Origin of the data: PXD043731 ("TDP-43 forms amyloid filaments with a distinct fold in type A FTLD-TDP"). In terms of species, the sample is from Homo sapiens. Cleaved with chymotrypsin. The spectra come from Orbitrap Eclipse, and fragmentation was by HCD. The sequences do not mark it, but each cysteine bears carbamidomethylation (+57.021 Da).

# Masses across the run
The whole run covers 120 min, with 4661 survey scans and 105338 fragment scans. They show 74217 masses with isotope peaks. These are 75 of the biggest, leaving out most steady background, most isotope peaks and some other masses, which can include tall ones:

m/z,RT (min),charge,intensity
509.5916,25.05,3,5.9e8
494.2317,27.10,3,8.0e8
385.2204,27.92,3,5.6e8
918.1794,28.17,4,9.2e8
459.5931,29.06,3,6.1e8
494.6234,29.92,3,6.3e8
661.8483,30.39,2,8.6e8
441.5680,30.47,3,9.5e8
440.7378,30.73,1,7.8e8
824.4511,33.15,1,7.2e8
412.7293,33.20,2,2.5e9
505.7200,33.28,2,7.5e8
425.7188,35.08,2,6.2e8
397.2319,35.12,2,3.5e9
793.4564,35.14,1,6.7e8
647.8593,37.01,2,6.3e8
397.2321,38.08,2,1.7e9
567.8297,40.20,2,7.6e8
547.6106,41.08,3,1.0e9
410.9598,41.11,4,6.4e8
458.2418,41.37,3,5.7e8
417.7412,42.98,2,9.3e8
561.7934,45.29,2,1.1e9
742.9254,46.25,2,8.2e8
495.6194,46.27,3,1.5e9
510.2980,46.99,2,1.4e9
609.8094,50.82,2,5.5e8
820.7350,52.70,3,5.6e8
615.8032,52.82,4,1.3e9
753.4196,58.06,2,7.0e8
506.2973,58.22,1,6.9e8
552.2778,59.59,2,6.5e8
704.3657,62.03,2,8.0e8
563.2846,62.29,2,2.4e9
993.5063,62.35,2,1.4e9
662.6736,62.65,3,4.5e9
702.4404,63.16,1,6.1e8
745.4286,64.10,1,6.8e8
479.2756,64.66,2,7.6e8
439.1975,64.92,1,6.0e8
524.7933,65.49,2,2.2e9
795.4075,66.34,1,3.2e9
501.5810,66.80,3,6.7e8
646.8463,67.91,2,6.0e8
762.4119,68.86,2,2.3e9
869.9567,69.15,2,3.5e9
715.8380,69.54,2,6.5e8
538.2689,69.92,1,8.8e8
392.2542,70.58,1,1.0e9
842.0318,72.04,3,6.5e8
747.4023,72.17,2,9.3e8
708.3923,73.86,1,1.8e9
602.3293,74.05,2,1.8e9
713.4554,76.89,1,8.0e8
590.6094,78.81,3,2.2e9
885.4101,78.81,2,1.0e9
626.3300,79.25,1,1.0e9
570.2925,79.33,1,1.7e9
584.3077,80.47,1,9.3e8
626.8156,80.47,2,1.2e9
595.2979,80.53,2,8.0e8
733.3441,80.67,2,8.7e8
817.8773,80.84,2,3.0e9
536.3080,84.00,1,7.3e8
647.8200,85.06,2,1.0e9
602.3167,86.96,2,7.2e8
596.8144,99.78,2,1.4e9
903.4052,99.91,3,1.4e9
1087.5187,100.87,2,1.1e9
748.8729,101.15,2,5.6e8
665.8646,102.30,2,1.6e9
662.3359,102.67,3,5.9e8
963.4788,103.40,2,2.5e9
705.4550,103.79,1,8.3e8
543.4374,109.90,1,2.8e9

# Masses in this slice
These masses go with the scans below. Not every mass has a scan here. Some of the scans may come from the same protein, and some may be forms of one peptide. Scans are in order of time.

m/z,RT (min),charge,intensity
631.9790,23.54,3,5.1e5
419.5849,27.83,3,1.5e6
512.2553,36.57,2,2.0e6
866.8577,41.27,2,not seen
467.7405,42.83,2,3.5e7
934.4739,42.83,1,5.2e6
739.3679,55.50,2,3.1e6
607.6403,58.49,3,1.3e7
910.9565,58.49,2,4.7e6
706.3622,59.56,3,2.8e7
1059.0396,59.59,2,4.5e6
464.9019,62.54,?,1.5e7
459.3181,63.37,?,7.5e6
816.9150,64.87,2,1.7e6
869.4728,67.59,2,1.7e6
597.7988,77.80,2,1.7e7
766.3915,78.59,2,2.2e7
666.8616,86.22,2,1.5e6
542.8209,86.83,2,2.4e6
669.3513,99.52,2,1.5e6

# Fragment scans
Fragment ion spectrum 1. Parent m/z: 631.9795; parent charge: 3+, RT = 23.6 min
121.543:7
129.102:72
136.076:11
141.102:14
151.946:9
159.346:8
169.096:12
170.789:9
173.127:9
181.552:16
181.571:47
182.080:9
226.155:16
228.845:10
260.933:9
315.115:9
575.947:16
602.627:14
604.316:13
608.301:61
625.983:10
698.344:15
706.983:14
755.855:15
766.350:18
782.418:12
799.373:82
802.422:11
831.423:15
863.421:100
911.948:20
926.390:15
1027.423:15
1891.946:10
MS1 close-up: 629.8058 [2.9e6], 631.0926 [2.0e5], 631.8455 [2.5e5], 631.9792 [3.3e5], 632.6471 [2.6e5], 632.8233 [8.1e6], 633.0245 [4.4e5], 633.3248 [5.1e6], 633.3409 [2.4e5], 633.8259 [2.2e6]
Assigned peaks: 182.080: y1+, 766.350: y7+, 926.390: y8+, 1027.423: y9+, 698.344: y12++, 755.855: y13++, 799.373: y14++, 863.421: y15++, 575.947: y15+++, 911.948: y16++, 608.301: y16+++, 169.096: b2+, 141.102: a2+, 625.983: precursor-H2O+++, 226.155: internal PK, 136.076: immonium Y
Proposed sequence: APKSDRIVTCGADRNAY
Probability: 0.99
Protein: Actin-related protein 2/3 complex subunit 1A (ARPC1A, Q92747)

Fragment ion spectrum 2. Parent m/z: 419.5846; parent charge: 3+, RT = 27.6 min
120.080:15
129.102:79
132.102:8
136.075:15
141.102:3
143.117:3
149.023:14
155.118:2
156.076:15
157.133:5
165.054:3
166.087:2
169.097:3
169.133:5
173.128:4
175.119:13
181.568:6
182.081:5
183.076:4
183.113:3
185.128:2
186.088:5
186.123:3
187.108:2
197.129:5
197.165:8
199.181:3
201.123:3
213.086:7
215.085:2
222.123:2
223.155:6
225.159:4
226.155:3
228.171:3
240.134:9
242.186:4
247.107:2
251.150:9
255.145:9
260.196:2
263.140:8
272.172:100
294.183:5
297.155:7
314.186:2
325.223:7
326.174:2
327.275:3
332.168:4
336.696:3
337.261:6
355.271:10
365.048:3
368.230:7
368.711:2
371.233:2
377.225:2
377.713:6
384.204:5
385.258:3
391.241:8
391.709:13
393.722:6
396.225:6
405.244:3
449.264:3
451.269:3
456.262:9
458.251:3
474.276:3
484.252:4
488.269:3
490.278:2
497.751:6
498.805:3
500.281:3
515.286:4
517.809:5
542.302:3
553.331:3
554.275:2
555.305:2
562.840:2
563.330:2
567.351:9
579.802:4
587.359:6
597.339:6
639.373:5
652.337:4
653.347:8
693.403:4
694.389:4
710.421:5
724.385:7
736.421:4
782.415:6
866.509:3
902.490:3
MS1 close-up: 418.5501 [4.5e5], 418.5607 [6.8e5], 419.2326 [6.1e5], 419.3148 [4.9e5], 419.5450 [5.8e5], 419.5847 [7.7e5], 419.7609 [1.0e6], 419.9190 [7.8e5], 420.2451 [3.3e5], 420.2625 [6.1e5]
Assigned peaks: 132.102: y1+, 263.140: y2+, 391.241: y3+, 587.359: y5+, 294.183: y5++, 314.186: b3+, 542.302: b5+, 866.509: b8+, 563.330: b10++, 183.113: b2-NH3+, 297.155: b3-NH3+, 396.225: b4-NH3+
Proposed sequence: KANVEKPVKML
Probability: 0.90
Protein: Golgi reassembly-stacking protein 2 (GORASP2, Q9H8Y8)

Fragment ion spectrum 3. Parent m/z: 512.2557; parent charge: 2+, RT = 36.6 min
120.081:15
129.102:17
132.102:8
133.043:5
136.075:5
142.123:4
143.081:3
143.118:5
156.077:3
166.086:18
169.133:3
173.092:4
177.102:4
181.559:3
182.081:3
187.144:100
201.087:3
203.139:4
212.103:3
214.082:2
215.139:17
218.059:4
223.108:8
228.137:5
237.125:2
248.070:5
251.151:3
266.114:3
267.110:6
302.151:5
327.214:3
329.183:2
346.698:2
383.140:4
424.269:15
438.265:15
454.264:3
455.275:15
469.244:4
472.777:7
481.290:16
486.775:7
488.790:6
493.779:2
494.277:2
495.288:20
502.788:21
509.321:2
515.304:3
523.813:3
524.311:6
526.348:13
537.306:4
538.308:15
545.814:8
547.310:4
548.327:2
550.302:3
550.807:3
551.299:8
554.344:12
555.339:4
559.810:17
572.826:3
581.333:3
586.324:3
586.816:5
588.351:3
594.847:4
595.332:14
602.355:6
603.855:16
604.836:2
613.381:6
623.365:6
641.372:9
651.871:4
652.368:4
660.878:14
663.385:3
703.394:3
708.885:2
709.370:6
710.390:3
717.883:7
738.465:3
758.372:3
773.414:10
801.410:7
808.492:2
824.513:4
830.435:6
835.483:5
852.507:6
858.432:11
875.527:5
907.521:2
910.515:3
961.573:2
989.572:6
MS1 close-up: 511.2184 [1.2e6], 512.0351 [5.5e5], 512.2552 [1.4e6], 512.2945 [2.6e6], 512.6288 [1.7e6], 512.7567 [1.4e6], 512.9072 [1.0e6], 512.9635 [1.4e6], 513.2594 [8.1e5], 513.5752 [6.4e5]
Assigned peaks: 166.086: y1+, 223.108: y2+, 383.140: y3+, 327.214: b3+, 455.275: b4+, 228.137: b4++, 554.344: b5+, 641.372: b6+, 801.410: b7+, 858.432: b8+, 537.306: b5-NH3+, 623.365: b6-H2O+, 526.348: a5+, 613.381: a6+, 773.414: a7+, 830.435: a8+, 120.081: immonium F, 133.043: immonium C(cam)
Proposed sequence: RAVQVSCGF
Probability: 0.99
Protein: E3 ubiquitin-protein ligase MYCBP2 (MYCBP2, O75592)

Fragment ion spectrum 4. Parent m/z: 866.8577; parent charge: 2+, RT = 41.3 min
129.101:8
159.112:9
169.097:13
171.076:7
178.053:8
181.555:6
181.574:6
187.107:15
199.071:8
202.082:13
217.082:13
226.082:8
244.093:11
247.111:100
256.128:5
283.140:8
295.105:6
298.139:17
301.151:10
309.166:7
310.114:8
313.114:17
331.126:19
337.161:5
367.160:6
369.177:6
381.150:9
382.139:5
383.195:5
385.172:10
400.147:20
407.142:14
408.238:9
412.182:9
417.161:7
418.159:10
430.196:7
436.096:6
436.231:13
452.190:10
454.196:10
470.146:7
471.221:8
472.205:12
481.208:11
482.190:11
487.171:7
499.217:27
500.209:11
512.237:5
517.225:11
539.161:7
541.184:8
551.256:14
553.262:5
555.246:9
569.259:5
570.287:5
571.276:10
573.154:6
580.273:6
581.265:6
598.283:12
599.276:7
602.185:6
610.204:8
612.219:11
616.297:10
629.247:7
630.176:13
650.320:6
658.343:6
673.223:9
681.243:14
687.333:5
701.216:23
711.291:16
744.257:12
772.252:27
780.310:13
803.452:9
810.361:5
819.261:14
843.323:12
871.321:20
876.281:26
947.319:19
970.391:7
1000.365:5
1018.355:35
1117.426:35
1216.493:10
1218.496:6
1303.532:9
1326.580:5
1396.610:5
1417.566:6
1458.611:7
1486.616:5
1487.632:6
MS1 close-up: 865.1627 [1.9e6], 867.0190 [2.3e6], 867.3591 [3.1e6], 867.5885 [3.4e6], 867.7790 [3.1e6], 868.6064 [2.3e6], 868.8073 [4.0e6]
Assigned peaks: 247.111: y2+, 407.142: y3+, 819.261: y6+, 876.281: y7+, 947.319: y8+, 1018.355: y9+, 1117.426: y10+, 1216.493: y11+, 1303.532: y12+, 1417.566: y13+, 187.107: b2+, 430.196: b4+, 517.225: b5+, 616.297: b6+, 1326.580: b13+, 1486.616: b14+, 169.097: b2-H2O+, 298.139: b3-H2O+, 412.182: b4-H2O+, 499.217: b5-H2O+, 598.283: b6-H2O+, 599.276: b6-NH3+, 159.112: a2+, 1458.611: a14+, 283.140: internal NSV-H2O, 301.151: internal NSV, 310.114: internal GHD, 313.114: internal SEN-H2O, 331.126: internal SEN, 337.161: internal AAGH, 381.150: internal AGHD, 418.159: internal SENS, 436.096: internal DCC, 470.146: internal GHDC, 573.154: internal HDCC
Proposed sequence: VSENSVVAAGHDCCPM
Probability: 0.99
Protein: Actin-related protein 2/3 complex subunit 1A (ARPC1A, Q92747)

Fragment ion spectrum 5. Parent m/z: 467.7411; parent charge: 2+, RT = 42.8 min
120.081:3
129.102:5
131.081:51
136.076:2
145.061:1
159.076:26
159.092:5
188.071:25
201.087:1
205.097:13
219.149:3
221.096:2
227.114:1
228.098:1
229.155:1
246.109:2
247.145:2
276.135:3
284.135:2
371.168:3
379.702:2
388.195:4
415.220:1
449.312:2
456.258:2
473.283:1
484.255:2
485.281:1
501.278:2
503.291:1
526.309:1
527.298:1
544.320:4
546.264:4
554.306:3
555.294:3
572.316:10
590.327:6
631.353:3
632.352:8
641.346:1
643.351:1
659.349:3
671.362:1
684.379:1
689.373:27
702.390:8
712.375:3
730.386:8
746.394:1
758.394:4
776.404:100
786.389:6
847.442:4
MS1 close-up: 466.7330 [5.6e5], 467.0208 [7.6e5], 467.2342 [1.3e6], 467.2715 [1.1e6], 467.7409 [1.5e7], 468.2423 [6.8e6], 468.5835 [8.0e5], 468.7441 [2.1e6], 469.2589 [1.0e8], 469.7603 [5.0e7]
Assigned peaks: 205.097: y1+, 276.135: y2+, 632.352: y5+, 689.373: y6+, 776.404: y7+, 847.442: y8+, 159.076: b2+, 246.109: b3+, 546.264: b6+, 659.349: b7+, 730.386: b8+, 671.362: y6-H2O+, 758.394: y7-H2O+, 379.702: y7-H2O++, 415.220: y8-H2O++, 228.098: b3-H2O+, 712.375: b8-H2O+, 131.081: a2+, 631.353: a7+, 702.390: a8+, 145.061: internal SG, 388.195: internal SGSR, 159.092: immonium W
Proposed sequence: SASGSRLAW
Probability: 0.99
Protein: Actin-related protein 2/3 complex subunit 1A (ARPC1A, Q92747)

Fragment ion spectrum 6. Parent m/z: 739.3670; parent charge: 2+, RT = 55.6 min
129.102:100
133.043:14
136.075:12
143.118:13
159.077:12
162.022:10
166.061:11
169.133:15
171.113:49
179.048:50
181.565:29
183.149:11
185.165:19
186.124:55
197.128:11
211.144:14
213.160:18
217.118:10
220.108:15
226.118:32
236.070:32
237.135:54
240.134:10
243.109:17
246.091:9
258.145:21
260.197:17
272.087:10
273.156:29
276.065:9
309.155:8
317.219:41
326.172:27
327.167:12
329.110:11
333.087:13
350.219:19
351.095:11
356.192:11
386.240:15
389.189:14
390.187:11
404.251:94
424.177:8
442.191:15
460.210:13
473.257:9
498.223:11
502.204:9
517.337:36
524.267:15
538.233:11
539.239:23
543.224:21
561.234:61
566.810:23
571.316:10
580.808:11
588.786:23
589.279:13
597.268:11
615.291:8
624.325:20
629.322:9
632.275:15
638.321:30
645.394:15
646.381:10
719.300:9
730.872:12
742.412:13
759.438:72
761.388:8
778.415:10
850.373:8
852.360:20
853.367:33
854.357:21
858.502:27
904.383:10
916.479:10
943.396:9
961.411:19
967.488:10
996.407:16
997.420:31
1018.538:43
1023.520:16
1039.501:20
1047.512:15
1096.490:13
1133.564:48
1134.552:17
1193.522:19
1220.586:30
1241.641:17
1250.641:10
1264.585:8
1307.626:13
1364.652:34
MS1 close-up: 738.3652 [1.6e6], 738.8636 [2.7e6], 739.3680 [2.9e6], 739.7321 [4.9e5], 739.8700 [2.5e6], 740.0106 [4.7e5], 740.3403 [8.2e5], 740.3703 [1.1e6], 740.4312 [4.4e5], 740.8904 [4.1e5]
Assigned peaks: 260.197: y2+, 317.219: y3+, 404.251: y4+, 517.337: y5+, 645.394: y6+, 759.438: y7+, 858.502: y8+, 1018.538: y9+, 1133.564: y10+, 1220.586: y11+, 1307.626: y12+, 1364.652: y13+, 171.113: b2+, 258.145: b3+, 460.210: b5+, 719.300: b7+, 961.411: b9+, 386.240: y4-H2O+, 742.412: y7-NH3+, 240.134: b3-H2O+, 327.167: b4-H2O+, 442.191: b5-H2O+, 943.396: b9-H2O+, 143.118: a2+, 273.156: internal SGK, 356.192: internal NQI, 133.043: immonium C(cam)
Proposed sequence: LGSSDCVNQISGKL
Probability: 0.99
Protein: Oxysterol-binding protein-related protein 8 (OSBPL8, Q9BZF1)

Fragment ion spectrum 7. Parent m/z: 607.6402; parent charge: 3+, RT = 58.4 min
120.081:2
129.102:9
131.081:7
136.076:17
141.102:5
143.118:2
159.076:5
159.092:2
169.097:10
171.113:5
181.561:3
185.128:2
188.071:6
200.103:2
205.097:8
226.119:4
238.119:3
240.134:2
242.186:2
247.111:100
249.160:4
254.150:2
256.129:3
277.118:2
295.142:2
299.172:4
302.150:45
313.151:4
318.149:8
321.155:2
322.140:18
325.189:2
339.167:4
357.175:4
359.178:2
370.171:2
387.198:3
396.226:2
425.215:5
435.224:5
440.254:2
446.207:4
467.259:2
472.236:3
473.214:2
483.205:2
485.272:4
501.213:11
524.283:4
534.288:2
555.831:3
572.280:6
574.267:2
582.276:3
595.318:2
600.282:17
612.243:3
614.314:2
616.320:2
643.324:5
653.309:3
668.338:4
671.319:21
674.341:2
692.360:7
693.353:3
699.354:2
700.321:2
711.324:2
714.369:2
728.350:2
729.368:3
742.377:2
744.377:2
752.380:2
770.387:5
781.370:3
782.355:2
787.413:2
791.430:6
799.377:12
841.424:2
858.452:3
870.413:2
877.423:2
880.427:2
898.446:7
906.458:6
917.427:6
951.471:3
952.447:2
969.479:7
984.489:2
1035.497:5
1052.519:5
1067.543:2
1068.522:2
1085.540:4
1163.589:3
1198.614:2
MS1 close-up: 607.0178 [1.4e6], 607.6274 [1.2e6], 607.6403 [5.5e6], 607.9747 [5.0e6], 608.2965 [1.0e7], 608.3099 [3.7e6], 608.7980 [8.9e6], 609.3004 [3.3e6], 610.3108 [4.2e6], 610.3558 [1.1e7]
Assigned peaks: 205.097: y1+, 302.150: y2+, 159.076: b2+, 322.140: b3+, 435.224: b4+, 692.360: b6+, 791.430: b7+, 906.458: b8+, 1035.497: b9+, 1163.589: b10+, 131.081: a2+, 238.119: internal PAS-H2O, 256.129: internal PAS, 357.175: internal PAST, 534.288: internal YIKE, 136.076: immonium Y, 159.092: immonium W
Proposed sequence: SAYIKEVDEKPASTPW
Probability: 0.99
Protein: Actin-related protein 2/3 complex subunit 1A (ARPC1A, Q92747)

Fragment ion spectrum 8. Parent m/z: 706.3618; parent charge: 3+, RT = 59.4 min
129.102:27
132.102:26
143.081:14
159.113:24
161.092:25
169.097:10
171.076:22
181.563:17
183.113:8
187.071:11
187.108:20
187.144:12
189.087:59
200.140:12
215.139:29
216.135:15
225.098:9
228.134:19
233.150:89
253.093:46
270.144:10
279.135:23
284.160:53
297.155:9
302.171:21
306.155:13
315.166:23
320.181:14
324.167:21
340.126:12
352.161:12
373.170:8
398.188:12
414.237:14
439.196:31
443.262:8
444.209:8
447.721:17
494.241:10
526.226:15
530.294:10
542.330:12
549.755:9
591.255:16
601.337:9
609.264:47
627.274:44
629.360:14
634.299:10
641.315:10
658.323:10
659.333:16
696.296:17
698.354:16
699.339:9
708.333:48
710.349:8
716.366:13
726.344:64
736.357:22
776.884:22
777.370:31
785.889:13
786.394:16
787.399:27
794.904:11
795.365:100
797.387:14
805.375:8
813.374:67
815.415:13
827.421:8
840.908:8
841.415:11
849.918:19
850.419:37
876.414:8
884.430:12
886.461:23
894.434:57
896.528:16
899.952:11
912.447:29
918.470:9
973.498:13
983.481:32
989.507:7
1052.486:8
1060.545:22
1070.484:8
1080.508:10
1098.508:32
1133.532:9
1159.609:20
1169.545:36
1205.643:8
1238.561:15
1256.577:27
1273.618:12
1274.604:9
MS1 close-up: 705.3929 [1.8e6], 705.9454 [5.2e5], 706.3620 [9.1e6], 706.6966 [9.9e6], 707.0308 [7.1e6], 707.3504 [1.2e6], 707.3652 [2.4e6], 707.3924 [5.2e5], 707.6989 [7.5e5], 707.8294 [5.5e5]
Assigned peaks: 132.102: y1+, 233.150: y2+, 320.181: y3+, 1205.643: y12+, 187.108: b2+, 324.167: b3+, 439.196: b4+, 526.226: b5+, 627.274: b6+, 726.344: b7+, 813.374: b8+, 912.447: b9+, 983.481: b10+, 1098.508: b11+, 549.755: b11++, 1169.545: b12+, 1256.577: b13+, 736.357: b15++, 785.889: b16++, 849.918: b17++, 215.139: y2-H2O+, 302.171: y3-H2O+, 169.097: b2-H2O+, 306.155: b3-H2O+, 609.264: b6-H2O+, 708.333: b7-H2O+, 795.365: b8-H2O+, 398.188: b8-H2O++, 894.434: b9-H2O+, 447.721: b9-H2O++, 1080.508: b11-H2O+, 1238.561: b13-H2O+, 776.884: b16-H2O++, 777.370: b16-NH3++, 840.908: b17-H2O++, 841.415: b17-NH3++, 159.113: a2+, 161.092: internal ST-CO, 171.076: internal ST-H2O, 187.071: internal AD, 189.087: internal ST, 200.140: internal VQ-CO, 216.135: internal SK, 225.098: internal SH, 228.134: internal VQ, 253.093: internal HD, 297.155: internal SVQ-H2O, 315.166: internal SVQ, 340.126: internal SHD, 373.170: internal SVAD, 414.237: internal SVQV, 443.262: internal KSVQ, 786.394: b16++ iso1, 850.419: b17++ iso1
Proposed sequence: VSHDSTVSVADASKSVQVSTL
Probability: 0.99
Protein: Actin-related protein 2/3 complex subunit 1A (ARPC1A, Q92747)

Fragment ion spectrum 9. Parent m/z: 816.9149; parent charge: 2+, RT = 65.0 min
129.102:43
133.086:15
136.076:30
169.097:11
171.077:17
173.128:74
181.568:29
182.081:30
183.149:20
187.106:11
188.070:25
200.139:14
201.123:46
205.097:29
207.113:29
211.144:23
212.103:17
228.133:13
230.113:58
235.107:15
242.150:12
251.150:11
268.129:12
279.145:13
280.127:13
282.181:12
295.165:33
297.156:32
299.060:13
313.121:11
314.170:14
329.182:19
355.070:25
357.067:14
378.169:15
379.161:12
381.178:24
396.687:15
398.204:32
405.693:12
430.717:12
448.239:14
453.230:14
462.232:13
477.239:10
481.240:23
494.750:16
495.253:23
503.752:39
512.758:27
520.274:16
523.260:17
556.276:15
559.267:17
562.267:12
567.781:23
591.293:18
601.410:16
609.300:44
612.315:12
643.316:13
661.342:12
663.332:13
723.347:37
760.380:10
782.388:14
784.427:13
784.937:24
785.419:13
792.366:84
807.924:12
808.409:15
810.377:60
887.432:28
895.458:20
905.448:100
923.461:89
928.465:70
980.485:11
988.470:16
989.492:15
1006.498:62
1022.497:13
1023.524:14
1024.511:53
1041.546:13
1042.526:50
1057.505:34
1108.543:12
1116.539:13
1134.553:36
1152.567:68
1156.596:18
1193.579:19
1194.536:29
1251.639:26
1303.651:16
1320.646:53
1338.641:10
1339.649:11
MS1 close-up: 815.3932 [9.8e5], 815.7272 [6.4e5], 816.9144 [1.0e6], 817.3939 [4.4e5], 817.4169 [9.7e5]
Assigned peaks: 182.081: y1+, 295.165: y2+, 481.240: b4+, 609.300: b5+, 723.347: b6+, 810.377: b7+, 405.693: b7++, 923.461: b8+, 462.232: b8++, 1024.511: b9+, 512.758: b9++, 1152.567: b10+, 1251.639: b11+, 591.293: b5-H2O+, 792.366: b7-H2O+, 396.687: b7-H2O++, 905.448: b8-H2O+, 453.230: b8-H2O++, 1006.498: b9-H2O+, 503.752: b9-H2O++, 1134.553: b10-H2O+, 567.781: b10-H2O++, 1320.646: b12-H2O+, 807.924: precursor-H2O++, 808.409: precursor-NH3++, 169.097: internal VS-H2O, 173.128: internal SI-CO, 187.106: internal VS, 200.139: internal QV-CO, 201.123: internal SI, 212.103: internal TQ-H2O, 228.133: internal QV, 230.113: internal TQ, 251.150: internal LH, 329.182: internal TQV, 136.076: immonium Y
Proposed sequence: ETLHQNSITQVSIY
Probability: 0.99
Protein: Actin-related protein 2/3 complex subunit 1A (ARPC1A, Q92747)

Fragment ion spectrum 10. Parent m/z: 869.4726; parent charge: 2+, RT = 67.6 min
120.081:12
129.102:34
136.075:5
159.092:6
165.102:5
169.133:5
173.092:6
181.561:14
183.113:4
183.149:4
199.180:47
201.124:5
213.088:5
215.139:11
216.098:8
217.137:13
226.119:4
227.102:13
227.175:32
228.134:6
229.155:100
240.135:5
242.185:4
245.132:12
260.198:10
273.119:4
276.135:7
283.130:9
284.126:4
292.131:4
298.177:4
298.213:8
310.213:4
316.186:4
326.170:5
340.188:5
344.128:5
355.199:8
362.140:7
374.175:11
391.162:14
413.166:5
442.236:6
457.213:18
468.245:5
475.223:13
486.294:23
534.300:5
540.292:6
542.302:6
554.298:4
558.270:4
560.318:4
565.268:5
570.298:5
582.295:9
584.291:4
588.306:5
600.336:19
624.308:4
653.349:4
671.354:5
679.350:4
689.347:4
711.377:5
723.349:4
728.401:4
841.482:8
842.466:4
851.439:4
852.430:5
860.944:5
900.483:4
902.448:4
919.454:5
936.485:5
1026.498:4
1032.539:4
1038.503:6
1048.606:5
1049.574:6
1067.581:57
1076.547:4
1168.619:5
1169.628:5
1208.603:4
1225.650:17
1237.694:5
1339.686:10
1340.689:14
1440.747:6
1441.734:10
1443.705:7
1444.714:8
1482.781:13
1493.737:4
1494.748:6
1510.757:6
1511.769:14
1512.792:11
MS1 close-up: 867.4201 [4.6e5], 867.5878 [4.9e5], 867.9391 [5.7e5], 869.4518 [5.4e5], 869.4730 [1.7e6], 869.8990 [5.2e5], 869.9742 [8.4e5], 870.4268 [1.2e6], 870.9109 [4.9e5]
Assigned peaks: 260.198: y2+, 486.294: y4+, 600.336: y5+, 728.401: y6+, 841.482: y7+, 1067.581: y9+, 534.300: y9++, 1168.619: y10+, 1225.650: y11+, 1339.686: y12+, 1440.747: y13+, 1511.769: y14+, 227.175: b2+, 298.213: b3+, 242.185: y2-H2O+, 711.377: y6-NH3+, 1049.574: y9-H2O+, 1208.603: y11-NH3+, 1493.737: y14-H2O+, 1494.748: y14-NH3+, 199.180: a2+, 273.119: internal TNG, 340.188: internal PEL, 355.199: internal PEK, 468.245: internal PELQ, 582.295: internal PELQN, 1169.628: y10+ iso1, 1340.689: y12+ iso1
Proposed sequence: LIATNGTPELQNPEKL
Probability: 0.99
Protein: Serine/threonine-protein kinase PAK 1 (PAK1, Q13153) (or a close relative)

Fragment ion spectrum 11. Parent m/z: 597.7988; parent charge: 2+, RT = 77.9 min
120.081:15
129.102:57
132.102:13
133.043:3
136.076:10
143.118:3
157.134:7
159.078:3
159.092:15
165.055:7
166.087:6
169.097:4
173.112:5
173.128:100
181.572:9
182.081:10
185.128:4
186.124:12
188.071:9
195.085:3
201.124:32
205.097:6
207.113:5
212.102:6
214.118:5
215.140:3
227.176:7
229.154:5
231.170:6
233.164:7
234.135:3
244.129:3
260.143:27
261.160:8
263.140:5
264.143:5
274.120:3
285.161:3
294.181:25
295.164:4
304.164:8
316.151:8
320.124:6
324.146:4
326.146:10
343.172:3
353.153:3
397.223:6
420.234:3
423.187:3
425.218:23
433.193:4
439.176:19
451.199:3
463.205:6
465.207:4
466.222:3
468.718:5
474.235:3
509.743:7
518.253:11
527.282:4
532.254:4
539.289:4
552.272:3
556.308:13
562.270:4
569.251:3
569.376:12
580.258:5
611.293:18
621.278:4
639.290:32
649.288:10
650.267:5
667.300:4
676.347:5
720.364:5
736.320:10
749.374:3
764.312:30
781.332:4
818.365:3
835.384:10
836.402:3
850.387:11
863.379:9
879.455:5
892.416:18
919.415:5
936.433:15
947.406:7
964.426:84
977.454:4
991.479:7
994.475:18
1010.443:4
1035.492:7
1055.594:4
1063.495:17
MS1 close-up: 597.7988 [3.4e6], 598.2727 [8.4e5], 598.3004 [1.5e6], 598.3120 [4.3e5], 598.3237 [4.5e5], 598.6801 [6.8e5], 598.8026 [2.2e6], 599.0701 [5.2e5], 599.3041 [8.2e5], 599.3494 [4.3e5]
Assigned peaks: 132.102: y1+, 231.170: y2+, 556.308: y5+, 879.455: y7+, 994.475: y8+, 201.124: b2+, 316.151: b3+, 639.290: b5+, 850.387: b7+, 964.426: b8+, 1063.495: b9+, 532.254: b9++, 539.289: y5-NH3+, 676.347: y6-NH3+, 977.454: y8-NH3+, 621.278: b5-H2O+, 947.406: b8-NH3+, 173.128: a2+, 611.293: a5+, 936.433: a8+, 326.146: internal PNN, 439.176: internal DWH, 463.205: internal HPNN, 159.092: immonium W
Proposed sequence: SLDWHPNNVL
Probability: 0.99
Protein: Actin-related protein 2/3 complex subunit 1A (ARPC1A, Q92747) (or a close relative)

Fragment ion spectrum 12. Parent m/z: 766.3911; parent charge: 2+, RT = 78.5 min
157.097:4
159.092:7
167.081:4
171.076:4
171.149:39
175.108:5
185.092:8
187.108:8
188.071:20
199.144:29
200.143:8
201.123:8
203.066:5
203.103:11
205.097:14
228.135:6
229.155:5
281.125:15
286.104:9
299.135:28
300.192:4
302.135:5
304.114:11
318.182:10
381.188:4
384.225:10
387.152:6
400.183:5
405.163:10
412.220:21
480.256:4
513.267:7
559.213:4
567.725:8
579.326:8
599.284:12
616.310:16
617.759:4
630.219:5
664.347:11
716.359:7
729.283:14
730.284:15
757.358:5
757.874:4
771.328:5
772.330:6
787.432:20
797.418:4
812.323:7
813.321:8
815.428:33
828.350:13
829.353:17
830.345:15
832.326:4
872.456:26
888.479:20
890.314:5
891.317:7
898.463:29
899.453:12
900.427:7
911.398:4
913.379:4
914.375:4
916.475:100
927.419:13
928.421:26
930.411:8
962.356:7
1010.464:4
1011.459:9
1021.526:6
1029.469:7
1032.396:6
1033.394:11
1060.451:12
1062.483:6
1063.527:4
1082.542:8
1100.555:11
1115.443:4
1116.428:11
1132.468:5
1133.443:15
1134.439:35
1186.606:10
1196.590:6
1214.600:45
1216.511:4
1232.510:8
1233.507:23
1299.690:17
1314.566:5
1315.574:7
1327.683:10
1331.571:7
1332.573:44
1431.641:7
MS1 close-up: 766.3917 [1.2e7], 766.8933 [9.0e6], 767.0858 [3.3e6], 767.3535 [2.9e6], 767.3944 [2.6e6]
Assigned peaks: 205.097: y1+, 318.182: y2+, 616.310: y5+, 716.359: b6+, 815.428: b7+, 916.475: b8+, 1100.555: b10+, 1214.600: b11+, 1327.683: b12+, 664.347: b12++, 599.284: y5-NH3+, 797.418: b7-H2O+, 898.463: b8-H2O+, 899.453: b8-NH3+, 1082.542: b10-H2O+, 1196.590: b11-H2O+, 787.432: a7+, 888.479: a8+, 1186.606: a11+, 1299.690: a12+, 757.874: precursor-NH3++, 281.125: internal PSN-H2O, 299.135: internal PSN, 400.183: internal TPSN, 412.220: internal PSNL, 159.092: immonium W
Proposed sequence: ELRETSVTPSNLW
Probability: 0.99
Protein: Golgi reassembly-stacking protein 2 (GORASP2, Q9H8Y8)

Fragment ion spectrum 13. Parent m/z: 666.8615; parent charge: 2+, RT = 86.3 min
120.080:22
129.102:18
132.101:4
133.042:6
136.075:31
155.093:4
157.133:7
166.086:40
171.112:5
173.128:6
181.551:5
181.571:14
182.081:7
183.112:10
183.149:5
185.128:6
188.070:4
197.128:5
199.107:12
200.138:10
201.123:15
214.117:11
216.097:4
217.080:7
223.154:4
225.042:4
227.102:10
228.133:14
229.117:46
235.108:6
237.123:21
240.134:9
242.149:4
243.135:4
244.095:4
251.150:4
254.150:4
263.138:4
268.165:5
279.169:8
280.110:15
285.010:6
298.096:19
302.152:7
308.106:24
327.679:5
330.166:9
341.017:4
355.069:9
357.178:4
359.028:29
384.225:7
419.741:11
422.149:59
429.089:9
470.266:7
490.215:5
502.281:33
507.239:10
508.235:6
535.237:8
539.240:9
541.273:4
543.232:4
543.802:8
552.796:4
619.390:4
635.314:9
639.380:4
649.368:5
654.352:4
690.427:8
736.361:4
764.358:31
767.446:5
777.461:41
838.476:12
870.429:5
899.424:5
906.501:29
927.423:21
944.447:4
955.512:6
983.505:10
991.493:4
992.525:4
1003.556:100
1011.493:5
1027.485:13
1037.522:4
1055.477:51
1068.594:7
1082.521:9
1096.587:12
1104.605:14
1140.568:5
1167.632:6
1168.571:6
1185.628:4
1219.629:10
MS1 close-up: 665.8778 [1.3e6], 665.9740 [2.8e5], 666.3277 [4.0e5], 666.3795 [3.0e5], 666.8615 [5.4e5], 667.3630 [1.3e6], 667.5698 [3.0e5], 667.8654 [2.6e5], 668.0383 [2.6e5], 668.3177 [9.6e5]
Assigned peaks: 166.086: y1+, 237.123: y2+, 619.390: y5+, 690.427: y6+, 777.461: y7+, 906.501: y8+, 1003.556: y9+, 502.281: y9++, 1104.605: y10+, 552.796: y10++, 1219.629: y11+, 229.117: b2+, 330.166: b3+, 870.429: b8+, 983.505: b9+, 1096.587: b10+, 1167.632: b11+, 543.802: y10-H2O++, 201.123: a2+, 955.512: a9+, 1068.594: a10+, 541.273: internal PESAR, 654.352: internal PESARI, 120.080: immonium F
Proposed sequence: LDTPESARIIAF
Probability: 0.99
Protein: Protein transport protein Sec24A (SEC24A, O95486)

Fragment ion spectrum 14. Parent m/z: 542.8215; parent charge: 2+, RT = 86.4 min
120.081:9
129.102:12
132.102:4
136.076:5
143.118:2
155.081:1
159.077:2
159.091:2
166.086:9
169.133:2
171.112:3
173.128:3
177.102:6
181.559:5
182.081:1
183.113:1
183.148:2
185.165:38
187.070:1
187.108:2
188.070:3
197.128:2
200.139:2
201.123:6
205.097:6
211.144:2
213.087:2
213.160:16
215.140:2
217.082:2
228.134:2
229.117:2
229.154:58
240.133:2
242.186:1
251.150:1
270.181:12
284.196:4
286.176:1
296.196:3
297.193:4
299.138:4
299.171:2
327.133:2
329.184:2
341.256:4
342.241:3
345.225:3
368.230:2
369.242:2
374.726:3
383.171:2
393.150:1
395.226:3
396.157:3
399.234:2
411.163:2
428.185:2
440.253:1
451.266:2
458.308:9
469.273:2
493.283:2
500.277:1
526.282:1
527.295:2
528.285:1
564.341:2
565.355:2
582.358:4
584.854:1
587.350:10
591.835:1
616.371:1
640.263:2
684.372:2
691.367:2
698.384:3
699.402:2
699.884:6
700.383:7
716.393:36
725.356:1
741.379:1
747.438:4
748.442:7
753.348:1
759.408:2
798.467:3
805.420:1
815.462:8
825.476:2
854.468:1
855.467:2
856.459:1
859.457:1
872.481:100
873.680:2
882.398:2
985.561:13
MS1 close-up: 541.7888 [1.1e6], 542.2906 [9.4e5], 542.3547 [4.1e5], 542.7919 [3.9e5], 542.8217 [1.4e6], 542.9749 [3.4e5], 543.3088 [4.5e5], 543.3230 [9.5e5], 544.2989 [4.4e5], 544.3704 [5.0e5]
Assigned peaks: 132.102: y1+, 345.225: y3+, 458.308: y4+, 587.350: y5+, 716.393: y6+, 815.462: y7+, 872.481: y8+, 985.561: y9+, 493.283: y9++, 213.160: b2+, 270.181: b3+, 171.112: y2-H2O+, 698.384: y6-H2O+, 399.234: y7-H2O++, 854.468: y8-H2O+, 440.253: b8-NH3++, 185.165: a2+, 242.186: a3+, 201.123: internal VE-CO, 229.117: internal VE
Proposed sequence: VLGVEELRGL
Probability: 0.99
Protein: E3 ubiquitin-protein ligase MYCBP2 (MYCBP2, O75592)

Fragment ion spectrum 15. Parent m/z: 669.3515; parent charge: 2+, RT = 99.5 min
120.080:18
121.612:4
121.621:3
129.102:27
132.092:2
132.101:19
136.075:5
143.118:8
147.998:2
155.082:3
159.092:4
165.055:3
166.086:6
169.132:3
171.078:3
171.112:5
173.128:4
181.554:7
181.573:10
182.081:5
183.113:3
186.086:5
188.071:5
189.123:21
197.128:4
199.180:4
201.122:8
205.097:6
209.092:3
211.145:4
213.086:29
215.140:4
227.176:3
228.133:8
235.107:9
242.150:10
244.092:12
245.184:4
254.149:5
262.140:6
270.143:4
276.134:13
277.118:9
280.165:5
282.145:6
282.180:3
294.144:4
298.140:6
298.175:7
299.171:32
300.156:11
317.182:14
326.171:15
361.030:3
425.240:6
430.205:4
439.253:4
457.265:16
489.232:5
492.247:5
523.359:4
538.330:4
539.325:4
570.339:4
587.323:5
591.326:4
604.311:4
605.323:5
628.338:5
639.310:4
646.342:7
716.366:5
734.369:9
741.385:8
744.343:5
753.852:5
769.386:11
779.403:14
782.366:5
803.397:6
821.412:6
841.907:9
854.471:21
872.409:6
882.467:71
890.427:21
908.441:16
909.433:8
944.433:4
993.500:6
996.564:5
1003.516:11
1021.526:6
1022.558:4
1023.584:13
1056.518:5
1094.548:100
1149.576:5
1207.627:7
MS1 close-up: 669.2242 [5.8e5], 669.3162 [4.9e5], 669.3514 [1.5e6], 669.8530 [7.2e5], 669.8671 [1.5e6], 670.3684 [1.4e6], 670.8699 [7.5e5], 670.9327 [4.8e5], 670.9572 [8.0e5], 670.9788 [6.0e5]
Assigned peaks: 132.101: y1+, 189.123: y2+, 317.182: y3+, 492.247: b4+, 605.323: b5+, 734.369: b6+, 821.412: b7+, 908.441: b8+, 1021.526: b9+, 1149.576: b10+, 171.112: y2-H2O+, 299.171: y3-H2O+, 300.156: y3-NH3+, 587.323: b5-H2O+, 716.366: b6-H2O+, 803.397: b7-H2O+, 890.427: b8-H2O+, 1003.516: b9-H2O+, 235.107: a2+, 120.080: immonium F
Proposed sequence: DFKTLESSIQGL
Probability: 0.99
Protein: Actin-related protein 2/3 complex subunit 1A (ARPC1A, Q92747)
Further peaks fit a co-eluting peptide: DSLPREALPDIL/2 at m/z 669.87, with 245.184: y2+, 457.265: y4+, 769.386: b7+, 882.467: b8+, 1023.584: y9+, 1094.548: b10+, 1207.627: b11+

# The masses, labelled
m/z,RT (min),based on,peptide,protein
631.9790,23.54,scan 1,APKSDRIVTCGADRNAY,ARPC1A
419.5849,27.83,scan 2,KANVEKPVKML,GORASP2
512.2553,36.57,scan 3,RAVQVSCGF,MYCBP2
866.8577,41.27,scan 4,VSENSVVAAGHDCCPM,ARPC1A
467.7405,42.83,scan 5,SASGSRLAW,ARPC1A
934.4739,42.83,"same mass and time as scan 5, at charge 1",SASGSRLAW,ARPC1A
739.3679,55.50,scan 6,LGSSDCVNQISGKL,OSBPL8
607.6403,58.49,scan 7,SAYIKEVDEKPASTPW,ARPC1A
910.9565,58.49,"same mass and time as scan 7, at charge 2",SAYIKEVDEKPASTPW,ARPC1A
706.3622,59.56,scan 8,VSHDSTVSVADASKSVQVSTL,ARPC1A
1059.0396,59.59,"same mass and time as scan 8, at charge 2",VSHDSTVSVADASKSVQVSTL,ARPC1A
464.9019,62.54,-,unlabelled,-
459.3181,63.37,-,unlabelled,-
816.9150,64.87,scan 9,ETLHQNSITQVSIY,ARPC1A
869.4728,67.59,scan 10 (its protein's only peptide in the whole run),LIATNGTPELQNPEKL,PAK1 (or a close relative) (rests on one peptide)
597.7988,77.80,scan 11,SLDWHPNNVL,ARPC1A (or a close relative)
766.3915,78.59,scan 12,ELRETSVTPSNLW,GORASP2
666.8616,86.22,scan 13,LDTPESARIIAF,SEC24A
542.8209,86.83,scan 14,VLGVEELRGL,MYCBP2
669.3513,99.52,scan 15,DFKTLESSIQGL,ARPC1A

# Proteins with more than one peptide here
- Scans 1, 4, 5, 7, 8, 9, 11 and 15: 8 peptides of Actin-related protein 2/3 complex subunit 1A (ARPC1A, Q92747). These scans cover residues 61-77, 147-156, 170-185, 213-242, 255-270, 320-333 and 356-367 of its 370 residues. 1 of the peptides could also come from a close relative.
- Scans 2 and 12: 2 peptides of Golgi reassembly-stacking protein 2 (GORASP2, Q9H8Y8). These scans cover residues 60-70 and 78-90 of its 452 residues.
- Scans 3 and 14: 2 peptides of E3 ubiquitin-protein ligase MYCBP2 (MYCBP2, O75592). These scans cover residues 941-949 and 1435-1444 of its 4678 residues.